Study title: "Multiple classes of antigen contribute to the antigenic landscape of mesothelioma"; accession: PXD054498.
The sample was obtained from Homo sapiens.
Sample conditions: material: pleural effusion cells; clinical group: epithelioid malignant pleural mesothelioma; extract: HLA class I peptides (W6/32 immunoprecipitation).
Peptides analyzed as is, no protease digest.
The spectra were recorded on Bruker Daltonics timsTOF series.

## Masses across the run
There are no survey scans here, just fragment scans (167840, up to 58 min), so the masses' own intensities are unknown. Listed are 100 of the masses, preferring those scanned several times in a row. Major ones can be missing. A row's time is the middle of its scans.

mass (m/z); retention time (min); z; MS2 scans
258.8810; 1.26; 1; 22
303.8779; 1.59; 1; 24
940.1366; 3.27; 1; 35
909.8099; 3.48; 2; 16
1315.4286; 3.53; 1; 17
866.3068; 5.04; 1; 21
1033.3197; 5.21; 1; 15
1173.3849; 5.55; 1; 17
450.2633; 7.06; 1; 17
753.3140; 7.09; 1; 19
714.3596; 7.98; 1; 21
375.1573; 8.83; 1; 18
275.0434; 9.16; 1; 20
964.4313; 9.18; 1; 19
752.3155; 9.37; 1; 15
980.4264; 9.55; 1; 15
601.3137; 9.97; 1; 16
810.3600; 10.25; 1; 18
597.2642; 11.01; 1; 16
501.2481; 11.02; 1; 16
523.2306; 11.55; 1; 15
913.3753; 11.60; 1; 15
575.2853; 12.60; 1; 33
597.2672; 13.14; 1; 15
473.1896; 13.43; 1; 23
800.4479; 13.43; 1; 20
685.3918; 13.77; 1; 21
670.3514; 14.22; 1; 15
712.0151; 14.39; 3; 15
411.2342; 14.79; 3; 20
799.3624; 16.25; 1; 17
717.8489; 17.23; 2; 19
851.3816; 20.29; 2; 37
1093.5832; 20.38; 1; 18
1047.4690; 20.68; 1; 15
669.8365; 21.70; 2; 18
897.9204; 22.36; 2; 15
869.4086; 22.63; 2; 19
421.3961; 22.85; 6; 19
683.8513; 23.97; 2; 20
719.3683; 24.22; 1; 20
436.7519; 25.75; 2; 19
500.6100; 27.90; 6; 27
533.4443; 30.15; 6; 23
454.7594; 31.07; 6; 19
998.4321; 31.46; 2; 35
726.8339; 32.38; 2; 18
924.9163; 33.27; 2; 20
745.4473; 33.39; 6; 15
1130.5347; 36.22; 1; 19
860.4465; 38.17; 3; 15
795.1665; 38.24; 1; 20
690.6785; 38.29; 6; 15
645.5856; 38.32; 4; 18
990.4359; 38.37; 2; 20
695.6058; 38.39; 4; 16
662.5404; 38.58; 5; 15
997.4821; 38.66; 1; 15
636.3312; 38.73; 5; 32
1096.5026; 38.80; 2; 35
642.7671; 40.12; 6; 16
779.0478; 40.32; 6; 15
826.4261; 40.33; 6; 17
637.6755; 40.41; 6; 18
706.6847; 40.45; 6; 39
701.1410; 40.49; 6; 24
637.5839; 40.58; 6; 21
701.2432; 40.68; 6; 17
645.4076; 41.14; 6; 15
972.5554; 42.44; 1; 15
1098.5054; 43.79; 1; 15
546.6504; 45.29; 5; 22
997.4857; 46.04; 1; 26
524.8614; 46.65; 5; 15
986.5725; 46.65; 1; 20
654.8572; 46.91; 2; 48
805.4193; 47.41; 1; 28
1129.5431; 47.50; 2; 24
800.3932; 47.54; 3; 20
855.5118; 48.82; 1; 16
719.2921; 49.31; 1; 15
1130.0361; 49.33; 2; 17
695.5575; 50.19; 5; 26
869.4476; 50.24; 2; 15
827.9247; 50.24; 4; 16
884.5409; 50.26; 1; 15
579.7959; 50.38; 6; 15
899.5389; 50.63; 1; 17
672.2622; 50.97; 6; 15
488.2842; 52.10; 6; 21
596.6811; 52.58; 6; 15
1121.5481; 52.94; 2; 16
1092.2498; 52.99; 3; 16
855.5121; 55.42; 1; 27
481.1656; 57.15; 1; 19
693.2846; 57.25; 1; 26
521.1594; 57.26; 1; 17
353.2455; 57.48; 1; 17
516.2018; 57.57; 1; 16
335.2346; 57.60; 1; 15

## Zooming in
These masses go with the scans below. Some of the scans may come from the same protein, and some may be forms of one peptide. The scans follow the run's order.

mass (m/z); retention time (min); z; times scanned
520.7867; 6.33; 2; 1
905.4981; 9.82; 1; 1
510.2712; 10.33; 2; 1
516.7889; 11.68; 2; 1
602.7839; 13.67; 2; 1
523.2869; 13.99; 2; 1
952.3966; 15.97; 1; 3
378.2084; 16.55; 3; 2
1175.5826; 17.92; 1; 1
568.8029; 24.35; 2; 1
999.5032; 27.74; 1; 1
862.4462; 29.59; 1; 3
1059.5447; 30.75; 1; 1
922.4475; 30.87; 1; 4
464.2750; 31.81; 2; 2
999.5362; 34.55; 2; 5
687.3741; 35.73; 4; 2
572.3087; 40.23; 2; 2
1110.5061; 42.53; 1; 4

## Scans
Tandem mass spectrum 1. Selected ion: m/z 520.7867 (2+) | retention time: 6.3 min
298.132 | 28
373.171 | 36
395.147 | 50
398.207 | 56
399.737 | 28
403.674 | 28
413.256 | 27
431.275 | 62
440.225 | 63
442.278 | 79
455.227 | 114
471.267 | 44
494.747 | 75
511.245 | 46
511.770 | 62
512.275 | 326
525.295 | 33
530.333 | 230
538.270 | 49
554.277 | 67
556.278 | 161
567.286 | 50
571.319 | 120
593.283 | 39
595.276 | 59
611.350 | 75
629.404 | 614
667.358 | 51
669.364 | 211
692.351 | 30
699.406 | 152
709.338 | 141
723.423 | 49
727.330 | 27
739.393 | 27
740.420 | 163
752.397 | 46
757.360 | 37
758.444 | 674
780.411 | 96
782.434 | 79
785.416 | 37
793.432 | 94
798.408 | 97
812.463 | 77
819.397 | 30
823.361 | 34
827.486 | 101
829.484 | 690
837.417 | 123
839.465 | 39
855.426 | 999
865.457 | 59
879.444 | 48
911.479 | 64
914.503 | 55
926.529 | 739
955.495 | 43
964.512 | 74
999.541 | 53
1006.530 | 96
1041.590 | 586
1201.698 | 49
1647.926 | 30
What it could be:
#1 NPAEVIREL	confident
Interpreted peaks:
b4-NH3: 395.147
b8++: 455.227
b5: 511.245
precursor-H2O++: 511.770
precursor-NH3++: 512.275
y4: 530.333
y5: 629.404
y6-H2O: 740.420
y6: 758.444
b7: 780.411
y7-NH3: 812.463
y7: 829.484
y8: 926.529
Probable co-eluting peptide: SVGEITGHNK [z=2] - b4 373.171, y5 556.278, y6 669.364, y7 798.408, y8 855.426

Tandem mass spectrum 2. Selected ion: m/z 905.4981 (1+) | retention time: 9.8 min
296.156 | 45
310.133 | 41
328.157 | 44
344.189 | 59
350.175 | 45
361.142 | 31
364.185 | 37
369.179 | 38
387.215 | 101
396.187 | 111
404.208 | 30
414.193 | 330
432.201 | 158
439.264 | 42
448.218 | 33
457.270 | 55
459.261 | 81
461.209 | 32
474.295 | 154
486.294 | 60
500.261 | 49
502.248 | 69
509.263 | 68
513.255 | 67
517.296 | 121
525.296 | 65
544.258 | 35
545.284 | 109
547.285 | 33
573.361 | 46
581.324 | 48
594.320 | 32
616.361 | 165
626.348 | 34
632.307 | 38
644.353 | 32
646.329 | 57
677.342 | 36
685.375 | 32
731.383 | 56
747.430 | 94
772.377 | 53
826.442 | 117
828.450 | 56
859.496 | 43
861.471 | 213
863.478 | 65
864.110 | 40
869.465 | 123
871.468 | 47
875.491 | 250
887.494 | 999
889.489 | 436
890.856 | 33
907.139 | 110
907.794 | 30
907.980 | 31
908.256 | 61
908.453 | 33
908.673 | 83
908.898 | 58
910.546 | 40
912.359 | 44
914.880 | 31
What it could be:
#1 GTSSVIVSR	confident
Interpreted peaks:
SSVI internal: 387.215
a5: 404.208
b5-H2O: 414.193
b5: 432.201
y4-NH3: 457.270
y4: 474.295
a6: 517.296
b6: 545.284
y5: 573.361
a7: 616.361
b7-H2O: 626.348
b7: 644.353
b8: 731.383
y7: 747.430

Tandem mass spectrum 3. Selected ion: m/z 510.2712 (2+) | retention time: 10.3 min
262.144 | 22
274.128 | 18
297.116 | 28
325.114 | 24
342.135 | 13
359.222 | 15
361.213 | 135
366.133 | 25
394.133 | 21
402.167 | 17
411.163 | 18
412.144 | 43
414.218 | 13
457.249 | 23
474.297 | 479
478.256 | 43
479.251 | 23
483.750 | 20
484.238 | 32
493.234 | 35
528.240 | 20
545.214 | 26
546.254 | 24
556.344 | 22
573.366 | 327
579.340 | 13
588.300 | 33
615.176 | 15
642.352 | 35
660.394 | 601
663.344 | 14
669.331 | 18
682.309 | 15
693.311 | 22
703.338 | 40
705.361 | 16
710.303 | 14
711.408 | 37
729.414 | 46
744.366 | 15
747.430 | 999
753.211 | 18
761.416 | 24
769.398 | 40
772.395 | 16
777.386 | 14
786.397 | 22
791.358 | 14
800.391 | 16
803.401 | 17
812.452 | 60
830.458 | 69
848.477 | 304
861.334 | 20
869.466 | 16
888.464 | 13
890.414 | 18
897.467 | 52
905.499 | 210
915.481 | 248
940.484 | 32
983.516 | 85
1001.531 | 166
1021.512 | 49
Against scan 2, the neutral mass is about 114.04 Da heavier. Shared peaks include scan 2's y4, y5 and y7.
What it could be:
#1 NGTSSVIVSR	confident
Interpreted peaks:
y2: 262.144
b4-H2O: 342.135
y3: 361.213
y4: 474.297
b6-H2O: 528.240
b6: 546.254
y5-NH3: 556.344
y5: 573.366
y6: 660.394
y7-H2O: 729.414
y7: 747.430
y8-H2O: 830.458
y8: 848.477
y9-NH3: 888.464
y9: 905.499

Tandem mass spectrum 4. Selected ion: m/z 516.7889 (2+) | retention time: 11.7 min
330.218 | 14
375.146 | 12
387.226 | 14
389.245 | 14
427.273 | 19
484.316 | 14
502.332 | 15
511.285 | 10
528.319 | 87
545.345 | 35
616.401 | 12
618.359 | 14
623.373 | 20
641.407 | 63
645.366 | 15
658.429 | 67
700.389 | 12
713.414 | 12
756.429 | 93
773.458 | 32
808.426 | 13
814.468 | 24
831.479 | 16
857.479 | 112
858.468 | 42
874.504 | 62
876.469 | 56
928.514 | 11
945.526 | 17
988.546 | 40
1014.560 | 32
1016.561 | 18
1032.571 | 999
What it could be:
#1 SATDITLRR	confident
Interpreted peaks:
b4: 375.146
y6++: 387.226
y3-NH3: 427.273
ITLR internal: 484.316
y4-NH3: 528.319
y4: 545.345
y5-NH3: 641.407
y5: 658.429
y6-NH3: 756.429
y6: 773.458
y7-NH3: 857.479
b8: 858.468
y7: 874.504
y8-NH3: 928.514
y8: 945.526
precursor: 1032.571

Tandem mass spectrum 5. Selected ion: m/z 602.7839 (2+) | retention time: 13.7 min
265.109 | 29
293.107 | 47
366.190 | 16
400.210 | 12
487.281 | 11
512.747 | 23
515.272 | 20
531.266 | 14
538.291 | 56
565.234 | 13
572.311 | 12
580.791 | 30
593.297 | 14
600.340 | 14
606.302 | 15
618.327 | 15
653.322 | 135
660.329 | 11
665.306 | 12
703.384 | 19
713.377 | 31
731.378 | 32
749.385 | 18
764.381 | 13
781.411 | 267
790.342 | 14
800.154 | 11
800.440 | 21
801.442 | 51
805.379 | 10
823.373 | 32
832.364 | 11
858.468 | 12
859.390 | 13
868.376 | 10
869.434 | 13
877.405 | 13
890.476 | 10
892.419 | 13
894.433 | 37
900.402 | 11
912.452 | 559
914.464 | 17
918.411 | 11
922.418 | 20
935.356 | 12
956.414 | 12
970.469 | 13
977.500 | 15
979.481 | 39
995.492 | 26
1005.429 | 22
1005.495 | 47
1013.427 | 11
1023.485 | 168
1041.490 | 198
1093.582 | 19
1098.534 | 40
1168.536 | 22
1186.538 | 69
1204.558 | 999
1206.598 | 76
What it could be:
#1 YEMKDRVTY	confident
Interpreted peaks:
a2: 265.109
b2: 293.107
y8-NH3++: 512.747
MKDR internal: 531.266
y4: 538.291
y5: 653.322
y6-NH3: 764.381
y6: 781.411
b6: 823.373
y7-H2O: 894.433
y7: 912.452
b7: 922.418
a8: 995.492
b8-H2O: 1005.495
b8: 1023.485
y8: 1041.490
precursor: 1204.558

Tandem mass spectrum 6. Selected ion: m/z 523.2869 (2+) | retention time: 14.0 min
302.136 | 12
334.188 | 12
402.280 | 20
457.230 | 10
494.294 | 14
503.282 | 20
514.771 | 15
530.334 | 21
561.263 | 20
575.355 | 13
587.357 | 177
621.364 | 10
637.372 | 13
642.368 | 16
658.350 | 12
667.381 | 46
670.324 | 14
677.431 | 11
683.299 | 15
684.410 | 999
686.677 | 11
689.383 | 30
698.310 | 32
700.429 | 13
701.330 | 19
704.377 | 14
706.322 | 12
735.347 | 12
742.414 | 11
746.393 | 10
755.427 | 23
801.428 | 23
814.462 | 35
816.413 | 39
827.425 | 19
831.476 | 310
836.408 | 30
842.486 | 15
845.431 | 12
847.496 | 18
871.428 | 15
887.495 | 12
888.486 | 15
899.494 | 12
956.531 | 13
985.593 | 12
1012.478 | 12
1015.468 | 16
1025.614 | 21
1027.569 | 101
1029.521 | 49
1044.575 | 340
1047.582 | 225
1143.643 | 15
What it could be:
#1 DVFPGQVKR	confident
Interpreted peaks:
y3: 402.280
precursor-NH3++: 514.771
y4: 530.334
y5: 587.357
y6-NH3: 667.381
y6: 684.410
y7: 831.476

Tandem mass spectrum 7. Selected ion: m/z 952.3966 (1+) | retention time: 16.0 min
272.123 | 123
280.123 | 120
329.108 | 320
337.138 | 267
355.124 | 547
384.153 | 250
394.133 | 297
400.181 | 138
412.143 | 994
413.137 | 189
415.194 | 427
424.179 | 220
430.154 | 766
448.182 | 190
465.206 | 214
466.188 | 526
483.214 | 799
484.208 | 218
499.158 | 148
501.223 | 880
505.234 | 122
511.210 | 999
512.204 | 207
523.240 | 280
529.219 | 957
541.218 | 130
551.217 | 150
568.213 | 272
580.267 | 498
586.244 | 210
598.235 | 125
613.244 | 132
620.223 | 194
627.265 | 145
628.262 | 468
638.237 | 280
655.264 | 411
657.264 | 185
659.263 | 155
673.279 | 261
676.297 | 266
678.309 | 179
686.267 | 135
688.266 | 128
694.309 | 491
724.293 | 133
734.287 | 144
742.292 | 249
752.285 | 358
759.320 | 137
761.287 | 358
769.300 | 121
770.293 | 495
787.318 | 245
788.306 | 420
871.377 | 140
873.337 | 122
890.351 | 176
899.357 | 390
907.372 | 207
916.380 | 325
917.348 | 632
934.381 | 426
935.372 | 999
What it could be:
#1 EENGVGSNF	confident
Interpreted peaks:
y2: 280.123
ENGV internal: 400.181
b4-H2O: 412.143
y4: 424.179
b4: 430.154
a5: 501.223
y5-H2O: 505.234
b5-H2O: 511.210
b5-NH3: 512.204
y5: 523.240
b5: 529.219
y6: 580.267
b6: 586.244
b7-H2O: 655.264
b7: 673.279
y7-H2O: 676.297
y7: 694.309
a8: 759.320
b8-H2O: 769.300
b8-NH3: 770.293
b8: 787.318
precursor-H2O: 934.381
precursor-NH3: 935.372

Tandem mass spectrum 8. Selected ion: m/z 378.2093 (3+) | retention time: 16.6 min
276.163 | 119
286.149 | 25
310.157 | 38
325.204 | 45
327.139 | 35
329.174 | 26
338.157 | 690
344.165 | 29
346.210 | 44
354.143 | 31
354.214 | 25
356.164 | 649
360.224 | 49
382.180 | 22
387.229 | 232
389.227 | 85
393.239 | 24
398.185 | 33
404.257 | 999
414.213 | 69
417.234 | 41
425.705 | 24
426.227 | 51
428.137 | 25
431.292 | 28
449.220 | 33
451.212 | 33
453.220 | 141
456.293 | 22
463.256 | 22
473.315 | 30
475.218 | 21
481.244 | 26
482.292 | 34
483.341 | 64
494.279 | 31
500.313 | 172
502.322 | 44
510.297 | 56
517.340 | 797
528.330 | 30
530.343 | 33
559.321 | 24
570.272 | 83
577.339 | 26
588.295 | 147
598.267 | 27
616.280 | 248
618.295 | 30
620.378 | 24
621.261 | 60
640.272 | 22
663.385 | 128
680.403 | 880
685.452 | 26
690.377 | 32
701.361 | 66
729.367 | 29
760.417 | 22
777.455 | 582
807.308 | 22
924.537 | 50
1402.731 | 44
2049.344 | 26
What it could be:
#1 HAFPYIKTR	confident
Interpreted peaks:
y2: 276.163
b3-H2O: 338.157
b3: 356.164
y3-NH3: 387.229
y6++: 389.227
y3: 404.257
b4: 453.220
y4-NH3: 500.313
y4: 517.340
a5: 588.295
b5-H2O: 598.267
b5: 616.280
y5-NH3: 663.385
y5: 680.403
a6: 701.361
b6: 729.367
y6-NH3: 760.417
y6: 777.455

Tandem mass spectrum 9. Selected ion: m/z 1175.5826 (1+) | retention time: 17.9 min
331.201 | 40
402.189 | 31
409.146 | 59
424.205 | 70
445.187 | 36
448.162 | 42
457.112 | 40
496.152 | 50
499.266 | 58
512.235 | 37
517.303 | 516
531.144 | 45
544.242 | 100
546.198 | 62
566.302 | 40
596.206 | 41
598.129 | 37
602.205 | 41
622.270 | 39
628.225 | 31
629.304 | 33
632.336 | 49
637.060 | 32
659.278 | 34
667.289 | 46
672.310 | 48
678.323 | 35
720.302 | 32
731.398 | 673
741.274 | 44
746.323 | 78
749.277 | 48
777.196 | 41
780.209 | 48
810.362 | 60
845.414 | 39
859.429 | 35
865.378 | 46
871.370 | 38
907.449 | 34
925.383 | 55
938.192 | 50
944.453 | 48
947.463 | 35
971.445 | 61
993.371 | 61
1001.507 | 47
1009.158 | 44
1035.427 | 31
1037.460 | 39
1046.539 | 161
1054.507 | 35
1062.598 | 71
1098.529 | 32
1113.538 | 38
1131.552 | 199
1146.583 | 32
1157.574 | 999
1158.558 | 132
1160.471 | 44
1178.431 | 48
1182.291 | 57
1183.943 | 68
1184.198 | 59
What it could be:
#1 EVTDVDSVVGR	confident
Interpreted peaks:
y3: 331.201
b4: 445.187
y5: 517.303
b5: 544.242
y6: 632.336
b6: 659.278
y7: 731.398
b7: 746.323
b8: 845.414
b9: 944.453
y9: 947.463
b10: 1001.507
y10: 1046.539
precursor-H2O: 1157.574
precursor-NH3: 1158.558

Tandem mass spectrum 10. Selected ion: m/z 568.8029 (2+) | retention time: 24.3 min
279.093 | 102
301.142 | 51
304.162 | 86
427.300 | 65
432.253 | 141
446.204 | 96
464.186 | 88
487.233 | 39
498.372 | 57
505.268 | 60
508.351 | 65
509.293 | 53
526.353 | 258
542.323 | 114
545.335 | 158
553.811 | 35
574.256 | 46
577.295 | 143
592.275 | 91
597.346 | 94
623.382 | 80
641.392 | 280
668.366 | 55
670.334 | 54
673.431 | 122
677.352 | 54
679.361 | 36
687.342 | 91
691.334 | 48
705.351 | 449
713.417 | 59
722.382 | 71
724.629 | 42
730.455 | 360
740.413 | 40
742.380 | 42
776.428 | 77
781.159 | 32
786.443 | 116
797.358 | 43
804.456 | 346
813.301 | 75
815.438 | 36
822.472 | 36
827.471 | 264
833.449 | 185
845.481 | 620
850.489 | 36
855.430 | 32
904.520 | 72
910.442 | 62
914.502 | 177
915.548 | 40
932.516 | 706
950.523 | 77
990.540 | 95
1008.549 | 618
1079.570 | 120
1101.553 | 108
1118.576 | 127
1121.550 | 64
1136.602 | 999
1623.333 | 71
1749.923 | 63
What it could be:
#1 GAYDGKIKVW	confident
Interpreted peaks:
YD internal: 279.093
y2: 304.162
GKIK internal: 427.300
y3: 432.253
b5: 464.186
y4: 545.335
b6-H2O: 574.256
b6: 592.275
y5: 673.431
a7: 677.352
b7-H2O: 687.342
b7: 705.351
y6-NH3: 713.417
y6: 730.455
b8-H2O: 815.438
y7-H2O: 827.471
b8: 833.449
y7: 845.481
a9: 904.520
b9-H2O: 914.502
b9: 932.516
y8-H2O: 990.540
y8: 1008.549
y9: 1079.570
precursor: 1136.602

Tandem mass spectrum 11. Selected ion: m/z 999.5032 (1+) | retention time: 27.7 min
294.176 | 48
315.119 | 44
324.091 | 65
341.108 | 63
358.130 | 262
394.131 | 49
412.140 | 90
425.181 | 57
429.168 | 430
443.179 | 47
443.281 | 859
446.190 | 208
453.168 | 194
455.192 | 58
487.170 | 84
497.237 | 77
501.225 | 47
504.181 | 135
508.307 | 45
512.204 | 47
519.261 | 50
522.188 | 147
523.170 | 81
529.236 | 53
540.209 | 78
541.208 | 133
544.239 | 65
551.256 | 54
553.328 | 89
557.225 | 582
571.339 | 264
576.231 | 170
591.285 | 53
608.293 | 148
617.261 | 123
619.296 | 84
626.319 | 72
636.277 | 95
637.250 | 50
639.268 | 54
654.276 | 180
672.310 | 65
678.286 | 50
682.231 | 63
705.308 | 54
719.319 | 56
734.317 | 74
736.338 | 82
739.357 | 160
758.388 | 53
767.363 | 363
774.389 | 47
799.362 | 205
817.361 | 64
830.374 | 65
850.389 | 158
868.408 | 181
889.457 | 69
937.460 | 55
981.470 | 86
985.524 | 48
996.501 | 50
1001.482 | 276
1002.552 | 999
What it could be:
#1 NQDAQPITL	confident
Interpreted peaks:
b3: 358.130
b4-NH3: 412.140
b4: 429.168
QDAQ internal: 443.179
y4: 443.281
a5: 529.236
y5-H2O: 553.328
b5: 557.225
y5: 571.339
b6-NH3: 637.250
b6: 654.276
a7: 739.357
b7: 767.363
b8-H2O: 850.389
b8: 868.408

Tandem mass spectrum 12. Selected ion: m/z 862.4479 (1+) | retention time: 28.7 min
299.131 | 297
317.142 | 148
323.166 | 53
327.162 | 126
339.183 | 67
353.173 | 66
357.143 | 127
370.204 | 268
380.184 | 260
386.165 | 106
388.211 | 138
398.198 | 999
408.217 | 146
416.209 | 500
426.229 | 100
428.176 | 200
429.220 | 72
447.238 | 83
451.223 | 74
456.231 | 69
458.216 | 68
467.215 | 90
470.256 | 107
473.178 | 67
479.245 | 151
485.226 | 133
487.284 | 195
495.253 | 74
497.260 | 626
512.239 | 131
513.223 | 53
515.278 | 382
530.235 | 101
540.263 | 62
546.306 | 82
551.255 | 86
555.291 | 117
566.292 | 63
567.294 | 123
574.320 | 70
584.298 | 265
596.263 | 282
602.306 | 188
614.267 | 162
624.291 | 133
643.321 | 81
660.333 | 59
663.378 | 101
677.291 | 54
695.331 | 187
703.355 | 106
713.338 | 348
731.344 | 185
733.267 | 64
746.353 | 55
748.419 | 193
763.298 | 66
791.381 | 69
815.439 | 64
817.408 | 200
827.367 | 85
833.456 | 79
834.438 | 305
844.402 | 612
What it could be:
#1 SAASVVSEI	leaning
#2 TSQVSVEL	doubtful
The evidence is split between these peptides.
Interpreted peaks, assuming the first:
b4-H2O: 299.131
b4: 317.142
a5: 388.211
b5-H2O: 398.198
b5: 416.209
y4: 447.238
a6: 487.284
b6-H2O: 497.260
b6: 515.278
y5: 546.306
a7: 574.320
b7-H2O: 584.298
b7: 602.306
a8: 703.355
b8-H2O: 713.338
b8: 731.344

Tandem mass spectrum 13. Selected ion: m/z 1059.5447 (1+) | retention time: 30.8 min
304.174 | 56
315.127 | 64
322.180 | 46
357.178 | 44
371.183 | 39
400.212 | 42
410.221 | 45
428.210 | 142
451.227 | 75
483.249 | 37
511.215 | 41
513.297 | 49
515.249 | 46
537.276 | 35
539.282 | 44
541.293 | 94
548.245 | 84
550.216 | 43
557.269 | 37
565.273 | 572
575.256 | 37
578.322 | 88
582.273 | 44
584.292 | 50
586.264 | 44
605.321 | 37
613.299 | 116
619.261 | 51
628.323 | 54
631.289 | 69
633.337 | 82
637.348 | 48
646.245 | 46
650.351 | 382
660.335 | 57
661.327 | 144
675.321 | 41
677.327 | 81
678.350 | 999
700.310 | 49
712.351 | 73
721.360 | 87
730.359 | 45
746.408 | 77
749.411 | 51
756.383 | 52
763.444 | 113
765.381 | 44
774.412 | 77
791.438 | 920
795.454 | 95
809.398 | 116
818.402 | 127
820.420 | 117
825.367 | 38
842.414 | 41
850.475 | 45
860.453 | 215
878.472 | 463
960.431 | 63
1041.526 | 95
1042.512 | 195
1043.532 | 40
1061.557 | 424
What it could be:
#1 HIAENILSY	confident
Interpreted peaks:
AEN internal: 315.127
b3: 322.180
ENI internal: 357.178
IAEN internal: 428.210
b4: 451.227
a5: 537.276
b5-NH3: 548.245
b5: 565.273
a6: 650.351
b6-H2O: 660.335
b6-NH3: 661.327
b6: 678.350
a7: 763.444
b7-NH3: 774.412
b7: 791.438
y7: 809.398
a8: 850.475
b8-H2O: 860.453
b8: 878.472
precursor-H2O: 1041.526
precursor-NH3: 1042.512
precursor-NH3 isotope: 1043.532

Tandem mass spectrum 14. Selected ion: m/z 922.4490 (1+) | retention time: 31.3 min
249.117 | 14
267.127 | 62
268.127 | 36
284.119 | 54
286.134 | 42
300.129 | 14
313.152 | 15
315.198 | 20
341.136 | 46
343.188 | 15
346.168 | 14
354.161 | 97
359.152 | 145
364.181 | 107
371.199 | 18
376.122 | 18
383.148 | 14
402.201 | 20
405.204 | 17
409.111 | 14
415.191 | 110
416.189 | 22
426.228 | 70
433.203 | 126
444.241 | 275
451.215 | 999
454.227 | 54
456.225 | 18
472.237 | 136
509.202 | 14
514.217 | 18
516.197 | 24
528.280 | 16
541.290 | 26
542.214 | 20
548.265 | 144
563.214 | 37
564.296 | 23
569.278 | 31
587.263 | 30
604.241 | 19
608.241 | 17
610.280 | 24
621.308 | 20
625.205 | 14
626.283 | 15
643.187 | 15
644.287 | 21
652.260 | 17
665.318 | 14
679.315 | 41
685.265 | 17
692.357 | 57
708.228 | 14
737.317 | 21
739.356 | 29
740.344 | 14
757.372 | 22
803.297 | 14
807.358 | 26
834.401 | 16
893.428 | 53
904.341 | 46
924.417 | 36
What it could be:
#1 ETAGIPSTF	confident
Interpreted peaks:
y2-H2O: 249.117
y2: 267.127
PST-H2O internal: 268.127
PST internal: 286.134
b4-H2O: 341.136
TAGI internal: 343.188
y3: 354.161
b4: 359.152
y4-H2O: 433.203
a5: 444.241
y4: 451.215
b5-H2O: 454.227
b5: 472.237
a6: 541.290
y5: 564.296
b6: 569.278
y6: 621.308
y7: 692.357
b8-H2O: 739.356
b8: 757.372

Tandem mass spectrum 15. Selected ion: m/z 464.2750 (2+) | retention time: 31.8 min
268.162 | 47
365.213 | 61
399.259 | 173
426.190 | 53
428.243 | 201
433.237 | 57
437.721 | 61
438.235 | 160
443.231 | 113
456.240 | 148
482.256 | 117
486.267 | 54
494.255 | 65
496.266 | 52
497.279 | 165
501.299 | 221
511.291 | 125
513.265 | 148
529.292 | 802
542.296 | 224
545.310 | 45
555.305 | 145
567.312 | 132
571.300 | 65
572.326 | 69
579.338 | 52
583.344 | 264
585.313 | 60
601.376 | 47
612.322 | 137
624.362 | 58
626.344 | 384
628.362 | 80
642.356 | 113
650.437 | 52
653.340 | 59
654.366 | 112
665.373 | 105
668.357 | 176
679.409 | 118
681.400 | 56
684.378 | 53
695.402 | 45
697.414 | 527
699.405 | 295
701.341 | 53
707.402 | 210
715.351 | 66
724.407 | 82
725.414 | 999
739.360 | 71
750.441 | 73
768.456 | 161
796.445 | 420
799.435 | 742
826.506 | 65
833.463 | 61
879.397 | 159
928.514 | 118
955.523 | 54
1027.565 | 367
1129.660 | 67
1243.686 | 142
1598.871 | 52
What it could be:
#1 TKEGLPVAL	confident
Interpreted peaks:
GLP internal: 268.162
y4: 399.259
KEGL internal: 428.243
a5: 501.299
b5-H2O: 511.291
b5: 529.292
b6: 626.344
a7: 697.414
b7-H2O: 707.402
b7: 725.414
a8: 768.456
b8: 796.445
y8: 826.506

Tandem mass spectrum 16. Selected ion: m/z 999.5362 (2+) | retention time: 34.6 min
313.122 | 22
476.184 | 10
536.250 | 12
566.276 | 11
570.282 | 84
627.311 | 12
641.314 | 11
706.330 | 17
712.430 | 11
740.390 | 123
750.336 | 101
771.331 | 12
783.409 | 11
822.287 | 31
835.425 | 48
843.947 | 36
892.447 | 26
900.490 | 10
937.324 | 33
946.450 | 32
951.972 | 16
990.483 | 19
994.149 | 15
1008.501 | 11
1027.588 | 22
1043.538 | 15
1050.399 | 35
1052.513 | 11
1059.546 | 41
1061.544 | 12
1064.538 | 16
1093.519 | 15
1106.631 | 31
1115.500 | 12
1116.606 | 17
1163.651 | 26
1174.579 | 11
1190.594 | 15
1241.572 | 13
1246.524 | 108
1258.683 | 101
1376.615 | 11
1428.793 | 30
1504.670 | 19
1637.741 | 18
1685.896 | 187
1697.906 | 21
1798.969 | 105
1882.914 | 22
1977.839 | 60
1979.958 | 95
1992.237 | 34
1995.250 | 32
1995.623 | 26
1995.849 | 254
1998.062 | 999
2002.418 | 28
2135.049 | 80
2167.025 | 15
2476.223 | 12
What it could be:
#1 AQLPSSGVPRLGPPAPNGPSV	fairly confident
Interpreted peaks:
b6-H2O: 566.276
y6: 570.282
b7: 641.314
b8: 740.390
y9: 835.425
y10: 892.447
b11: 1106.631
b12: 1163.651
y13: 1258.683
b15: 1428.793
y18: 1685.896
y19: 1798.969
precursor: 1998.062

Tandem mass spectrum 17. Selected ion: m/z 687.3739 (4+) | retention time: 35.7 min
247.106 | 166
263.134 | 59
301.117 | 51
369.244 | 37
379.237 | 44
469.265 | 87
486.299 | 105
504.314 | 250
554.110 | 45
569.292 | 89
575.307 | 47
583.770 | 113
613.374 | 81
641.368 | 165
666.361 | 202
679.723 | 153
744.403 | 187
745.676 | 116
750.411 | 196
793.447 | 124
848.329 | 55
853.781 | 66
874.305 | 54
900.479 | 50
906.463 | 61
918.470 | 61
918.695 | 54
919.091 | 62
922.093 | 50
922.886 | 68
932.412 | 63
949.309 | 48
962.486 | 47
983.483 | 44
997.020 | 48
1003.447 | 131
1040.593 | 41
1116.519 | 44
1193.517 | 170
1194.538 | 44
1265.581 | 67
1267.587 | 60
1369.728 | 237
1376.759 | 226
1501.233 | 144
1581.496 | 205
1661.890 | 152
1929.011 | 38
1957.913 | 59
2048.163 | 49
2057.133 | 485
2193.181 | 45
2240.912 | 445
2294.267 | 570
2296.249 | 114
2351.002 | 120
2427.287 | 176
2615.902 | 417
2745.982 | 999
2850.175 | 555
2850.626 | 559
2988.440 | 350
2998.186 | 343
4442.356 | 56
What it could be: unidentified

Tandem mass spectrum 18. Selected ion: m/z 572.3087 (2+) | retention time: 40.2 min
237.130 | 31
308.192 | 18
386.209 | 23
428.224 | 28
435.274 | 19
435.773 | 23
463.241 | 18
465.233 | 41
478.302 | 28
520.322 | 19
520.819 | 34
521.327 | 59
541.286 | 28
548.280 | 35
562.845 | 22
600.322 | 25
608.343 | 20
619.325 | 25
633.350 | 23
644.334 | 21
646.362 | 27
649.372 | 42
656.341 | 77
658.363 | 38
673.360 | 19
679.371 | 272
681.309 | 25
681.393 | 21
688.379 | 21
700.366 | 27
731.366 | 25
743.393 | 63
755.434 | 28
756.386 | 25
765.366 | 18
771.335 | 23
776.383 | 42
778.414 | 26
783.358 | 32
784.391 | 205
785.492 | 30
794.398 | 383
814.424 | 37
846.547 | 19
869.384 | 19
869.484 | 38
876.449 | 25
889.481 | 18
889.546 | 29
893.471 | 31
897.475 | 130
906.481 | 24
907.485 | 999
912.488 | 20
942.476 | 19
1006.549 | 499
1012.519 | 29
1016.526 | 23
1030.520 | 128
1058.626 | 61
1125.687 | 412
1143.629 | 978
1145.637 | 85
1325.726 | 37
What it could be:
#1 HVIDYIRDL	confident
Interpreted peaks:
b2: 237.130
y3-NH3: 386.209
b4: 465.233
DYIR internal: 548.280
y5: 679.371
y6-H2O: 776.383
y6: 794.398
a7: 869.484
y7-H2O: 889.481
b7: 897.475
y7: 907.485
y8: 1006.549
b8: 1012.519

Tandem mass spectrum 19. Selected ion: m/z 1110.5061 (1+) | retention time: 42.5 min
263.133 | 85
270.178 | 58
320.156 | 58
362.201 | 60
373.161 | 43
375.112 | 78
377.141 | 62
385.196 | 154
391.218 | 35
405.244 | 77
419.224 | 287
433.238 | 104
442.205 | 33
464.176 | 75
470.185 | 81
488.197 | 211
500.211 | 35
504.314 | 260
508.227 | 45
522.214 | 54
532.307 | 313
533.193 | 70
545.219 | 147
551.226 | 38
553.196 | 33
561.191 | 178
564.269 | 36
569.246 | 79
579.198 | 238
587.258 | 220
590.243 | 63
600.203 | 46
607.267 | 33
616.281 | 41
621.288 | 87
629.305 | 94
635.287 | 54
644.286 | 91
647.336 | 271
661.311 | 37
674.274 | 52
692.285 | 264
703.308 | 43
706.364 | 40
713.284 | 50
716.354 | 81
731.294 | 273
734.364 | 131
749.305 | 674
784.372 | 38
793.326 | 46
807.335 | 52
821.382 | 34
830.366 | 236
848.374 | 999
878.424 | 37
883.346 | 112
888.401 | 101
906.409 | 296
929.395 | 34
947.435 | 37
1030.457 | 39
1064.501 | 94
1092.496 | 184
What it could be:
#1 YVVGIDSDGW	confident
Interpreted peaks:
b2: 263.133
VGI internal: 270.178
b3: 362.201
DSDG internal: 375.112
y3: 377.141
b4: 419.224
y4: 464.176
a5: 504.314
b5: 532.307
y5-H2O: 561.191
y5: 579.198
b6: 647.336
y6-H2O: 674.274
y6: 692.285
a7: 706.364
b7-H2O: 716.354
y7-H2O: 731.294
b7: 734.364
y7: 749.305
y8-H2O: 830.366
y8: 848.374
a9: 878.424
b9-H2O: 888.401
b9: 906.409
y9: 947.435
precursor-H2O: 1092.496

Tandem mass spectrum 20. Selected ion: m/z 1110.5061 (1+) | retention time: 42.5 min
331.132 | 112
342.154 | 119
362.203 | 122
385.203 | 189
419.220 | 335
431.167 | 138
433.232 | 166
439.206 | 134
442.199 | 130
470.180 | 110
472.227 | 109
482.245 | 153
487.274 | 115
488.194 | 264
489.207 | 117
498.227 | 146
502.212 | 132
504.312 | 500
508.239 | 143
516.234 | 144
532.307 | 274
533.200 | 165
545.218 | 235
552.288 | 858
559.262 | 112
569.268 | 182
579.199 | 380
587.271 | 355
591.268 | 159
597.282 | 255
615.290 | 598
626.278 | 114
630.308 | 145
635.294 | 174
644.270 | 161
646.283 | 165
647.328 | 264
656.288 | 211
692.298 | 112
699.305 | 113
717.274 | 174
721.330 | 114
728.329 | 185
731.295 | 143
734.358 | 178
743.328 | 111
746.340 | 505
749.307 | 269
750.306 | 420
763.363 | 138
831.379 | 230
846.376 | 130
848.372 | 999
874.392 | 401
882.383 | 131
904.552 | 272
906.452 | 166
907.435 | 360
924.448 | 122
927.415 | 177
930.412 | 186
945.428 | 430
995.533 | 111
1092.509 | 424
Same precursor as scan 19 and at about the same time. Recurring here: that scan's b4, b5, b6, b7, y5, y6, y7 and y8.
What it could be:
#1 YVVGIDSDGW	confident
Interpreted peaks:
b3: 362.203
VGID internal: 385.203
b4: 419.220
IDSD internal: 431.167
a5: 504.312
b5: 532.307
y5: 579.199
b6: 647.328
y6: 692.298
y7-H2O: 731.295
b7: 734.358
y7: 749.307
b8-H2O: 831.379
y8: 848.372
precursor-H2O: 1092.509

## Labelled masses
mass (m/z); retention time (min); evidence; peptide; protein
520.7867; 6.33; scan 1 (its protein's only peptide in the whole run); NPAEVIREL; XRCC4 (rests on one peptide)
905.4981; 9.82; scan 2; GTSSVIVSR; FBXW11
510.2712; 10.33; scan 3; NGTSSVIVSR; FBXW11
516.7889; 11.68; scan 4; SATDITLRR; FBXW11
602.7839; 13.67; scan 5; YEMKDRVTY; DOCK8
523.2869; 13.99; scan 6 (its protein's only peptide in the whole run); DVFPGQVKR; ADGRE3 (rests on one peptide)
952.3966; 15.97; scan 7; EENGVGSNF; DOCK8
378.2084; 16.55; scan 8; HAFPYIKTR; DOCK8 (or a close relative)
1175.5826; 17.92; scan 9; EVTDVDSVVGR; DOCK8
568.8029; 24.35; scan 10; GAYDGKIKVW; FBXW11 (or a close relative)
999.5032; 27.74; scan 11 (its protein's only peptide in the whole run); NQDAQPITL; ZNF496 (rests on one peptide)
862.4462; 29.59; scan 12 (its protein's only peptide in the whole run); SAASVVSEI (uncertain); GOLGA3, if the peptide is right (rests on one peptide)
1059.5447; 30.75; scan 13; HIAENILSY; FBXW11 (or a close relative)
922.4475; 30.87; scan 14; ETAGIPSTF; ZNF292
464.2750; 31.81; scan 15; TKEGLPVAL; RTRAF
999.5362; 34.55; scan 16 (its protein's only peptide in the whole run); AQLPSSGVPRLGPPAPNGPSV; TSC22D4 (rests on one peptide)
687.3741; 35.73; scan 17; no label; -
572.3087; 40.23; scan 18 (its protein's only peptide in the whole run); HVIDYIRDL; ID1 (rests on one peptide)
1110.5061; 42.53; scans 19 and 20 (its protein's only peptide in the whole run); YVVGIDSDGW; XPC (rests on one peptide)

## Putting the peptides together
- Scans 2, 3, 4, 10 and 13: 5 peptides of F-box/WD repeat-containing protein 11 (FBXW11, Q9UKB1). These scans cover residues 52-61, 130-138, 349-357 and 459-468 of its 542 residues. 2 of the peptides could also come from a close relative.
- Scans 5, 7, 8 and 9: 4 peptides of Dedicator of cytokinesis protein 8 (DOCK8, Q8NF50). These scans cover residues 420-430, 453-461, 1875-1883 and 1923-1931 of its 2099 residues. 1 of the peptides could also come from a close relative.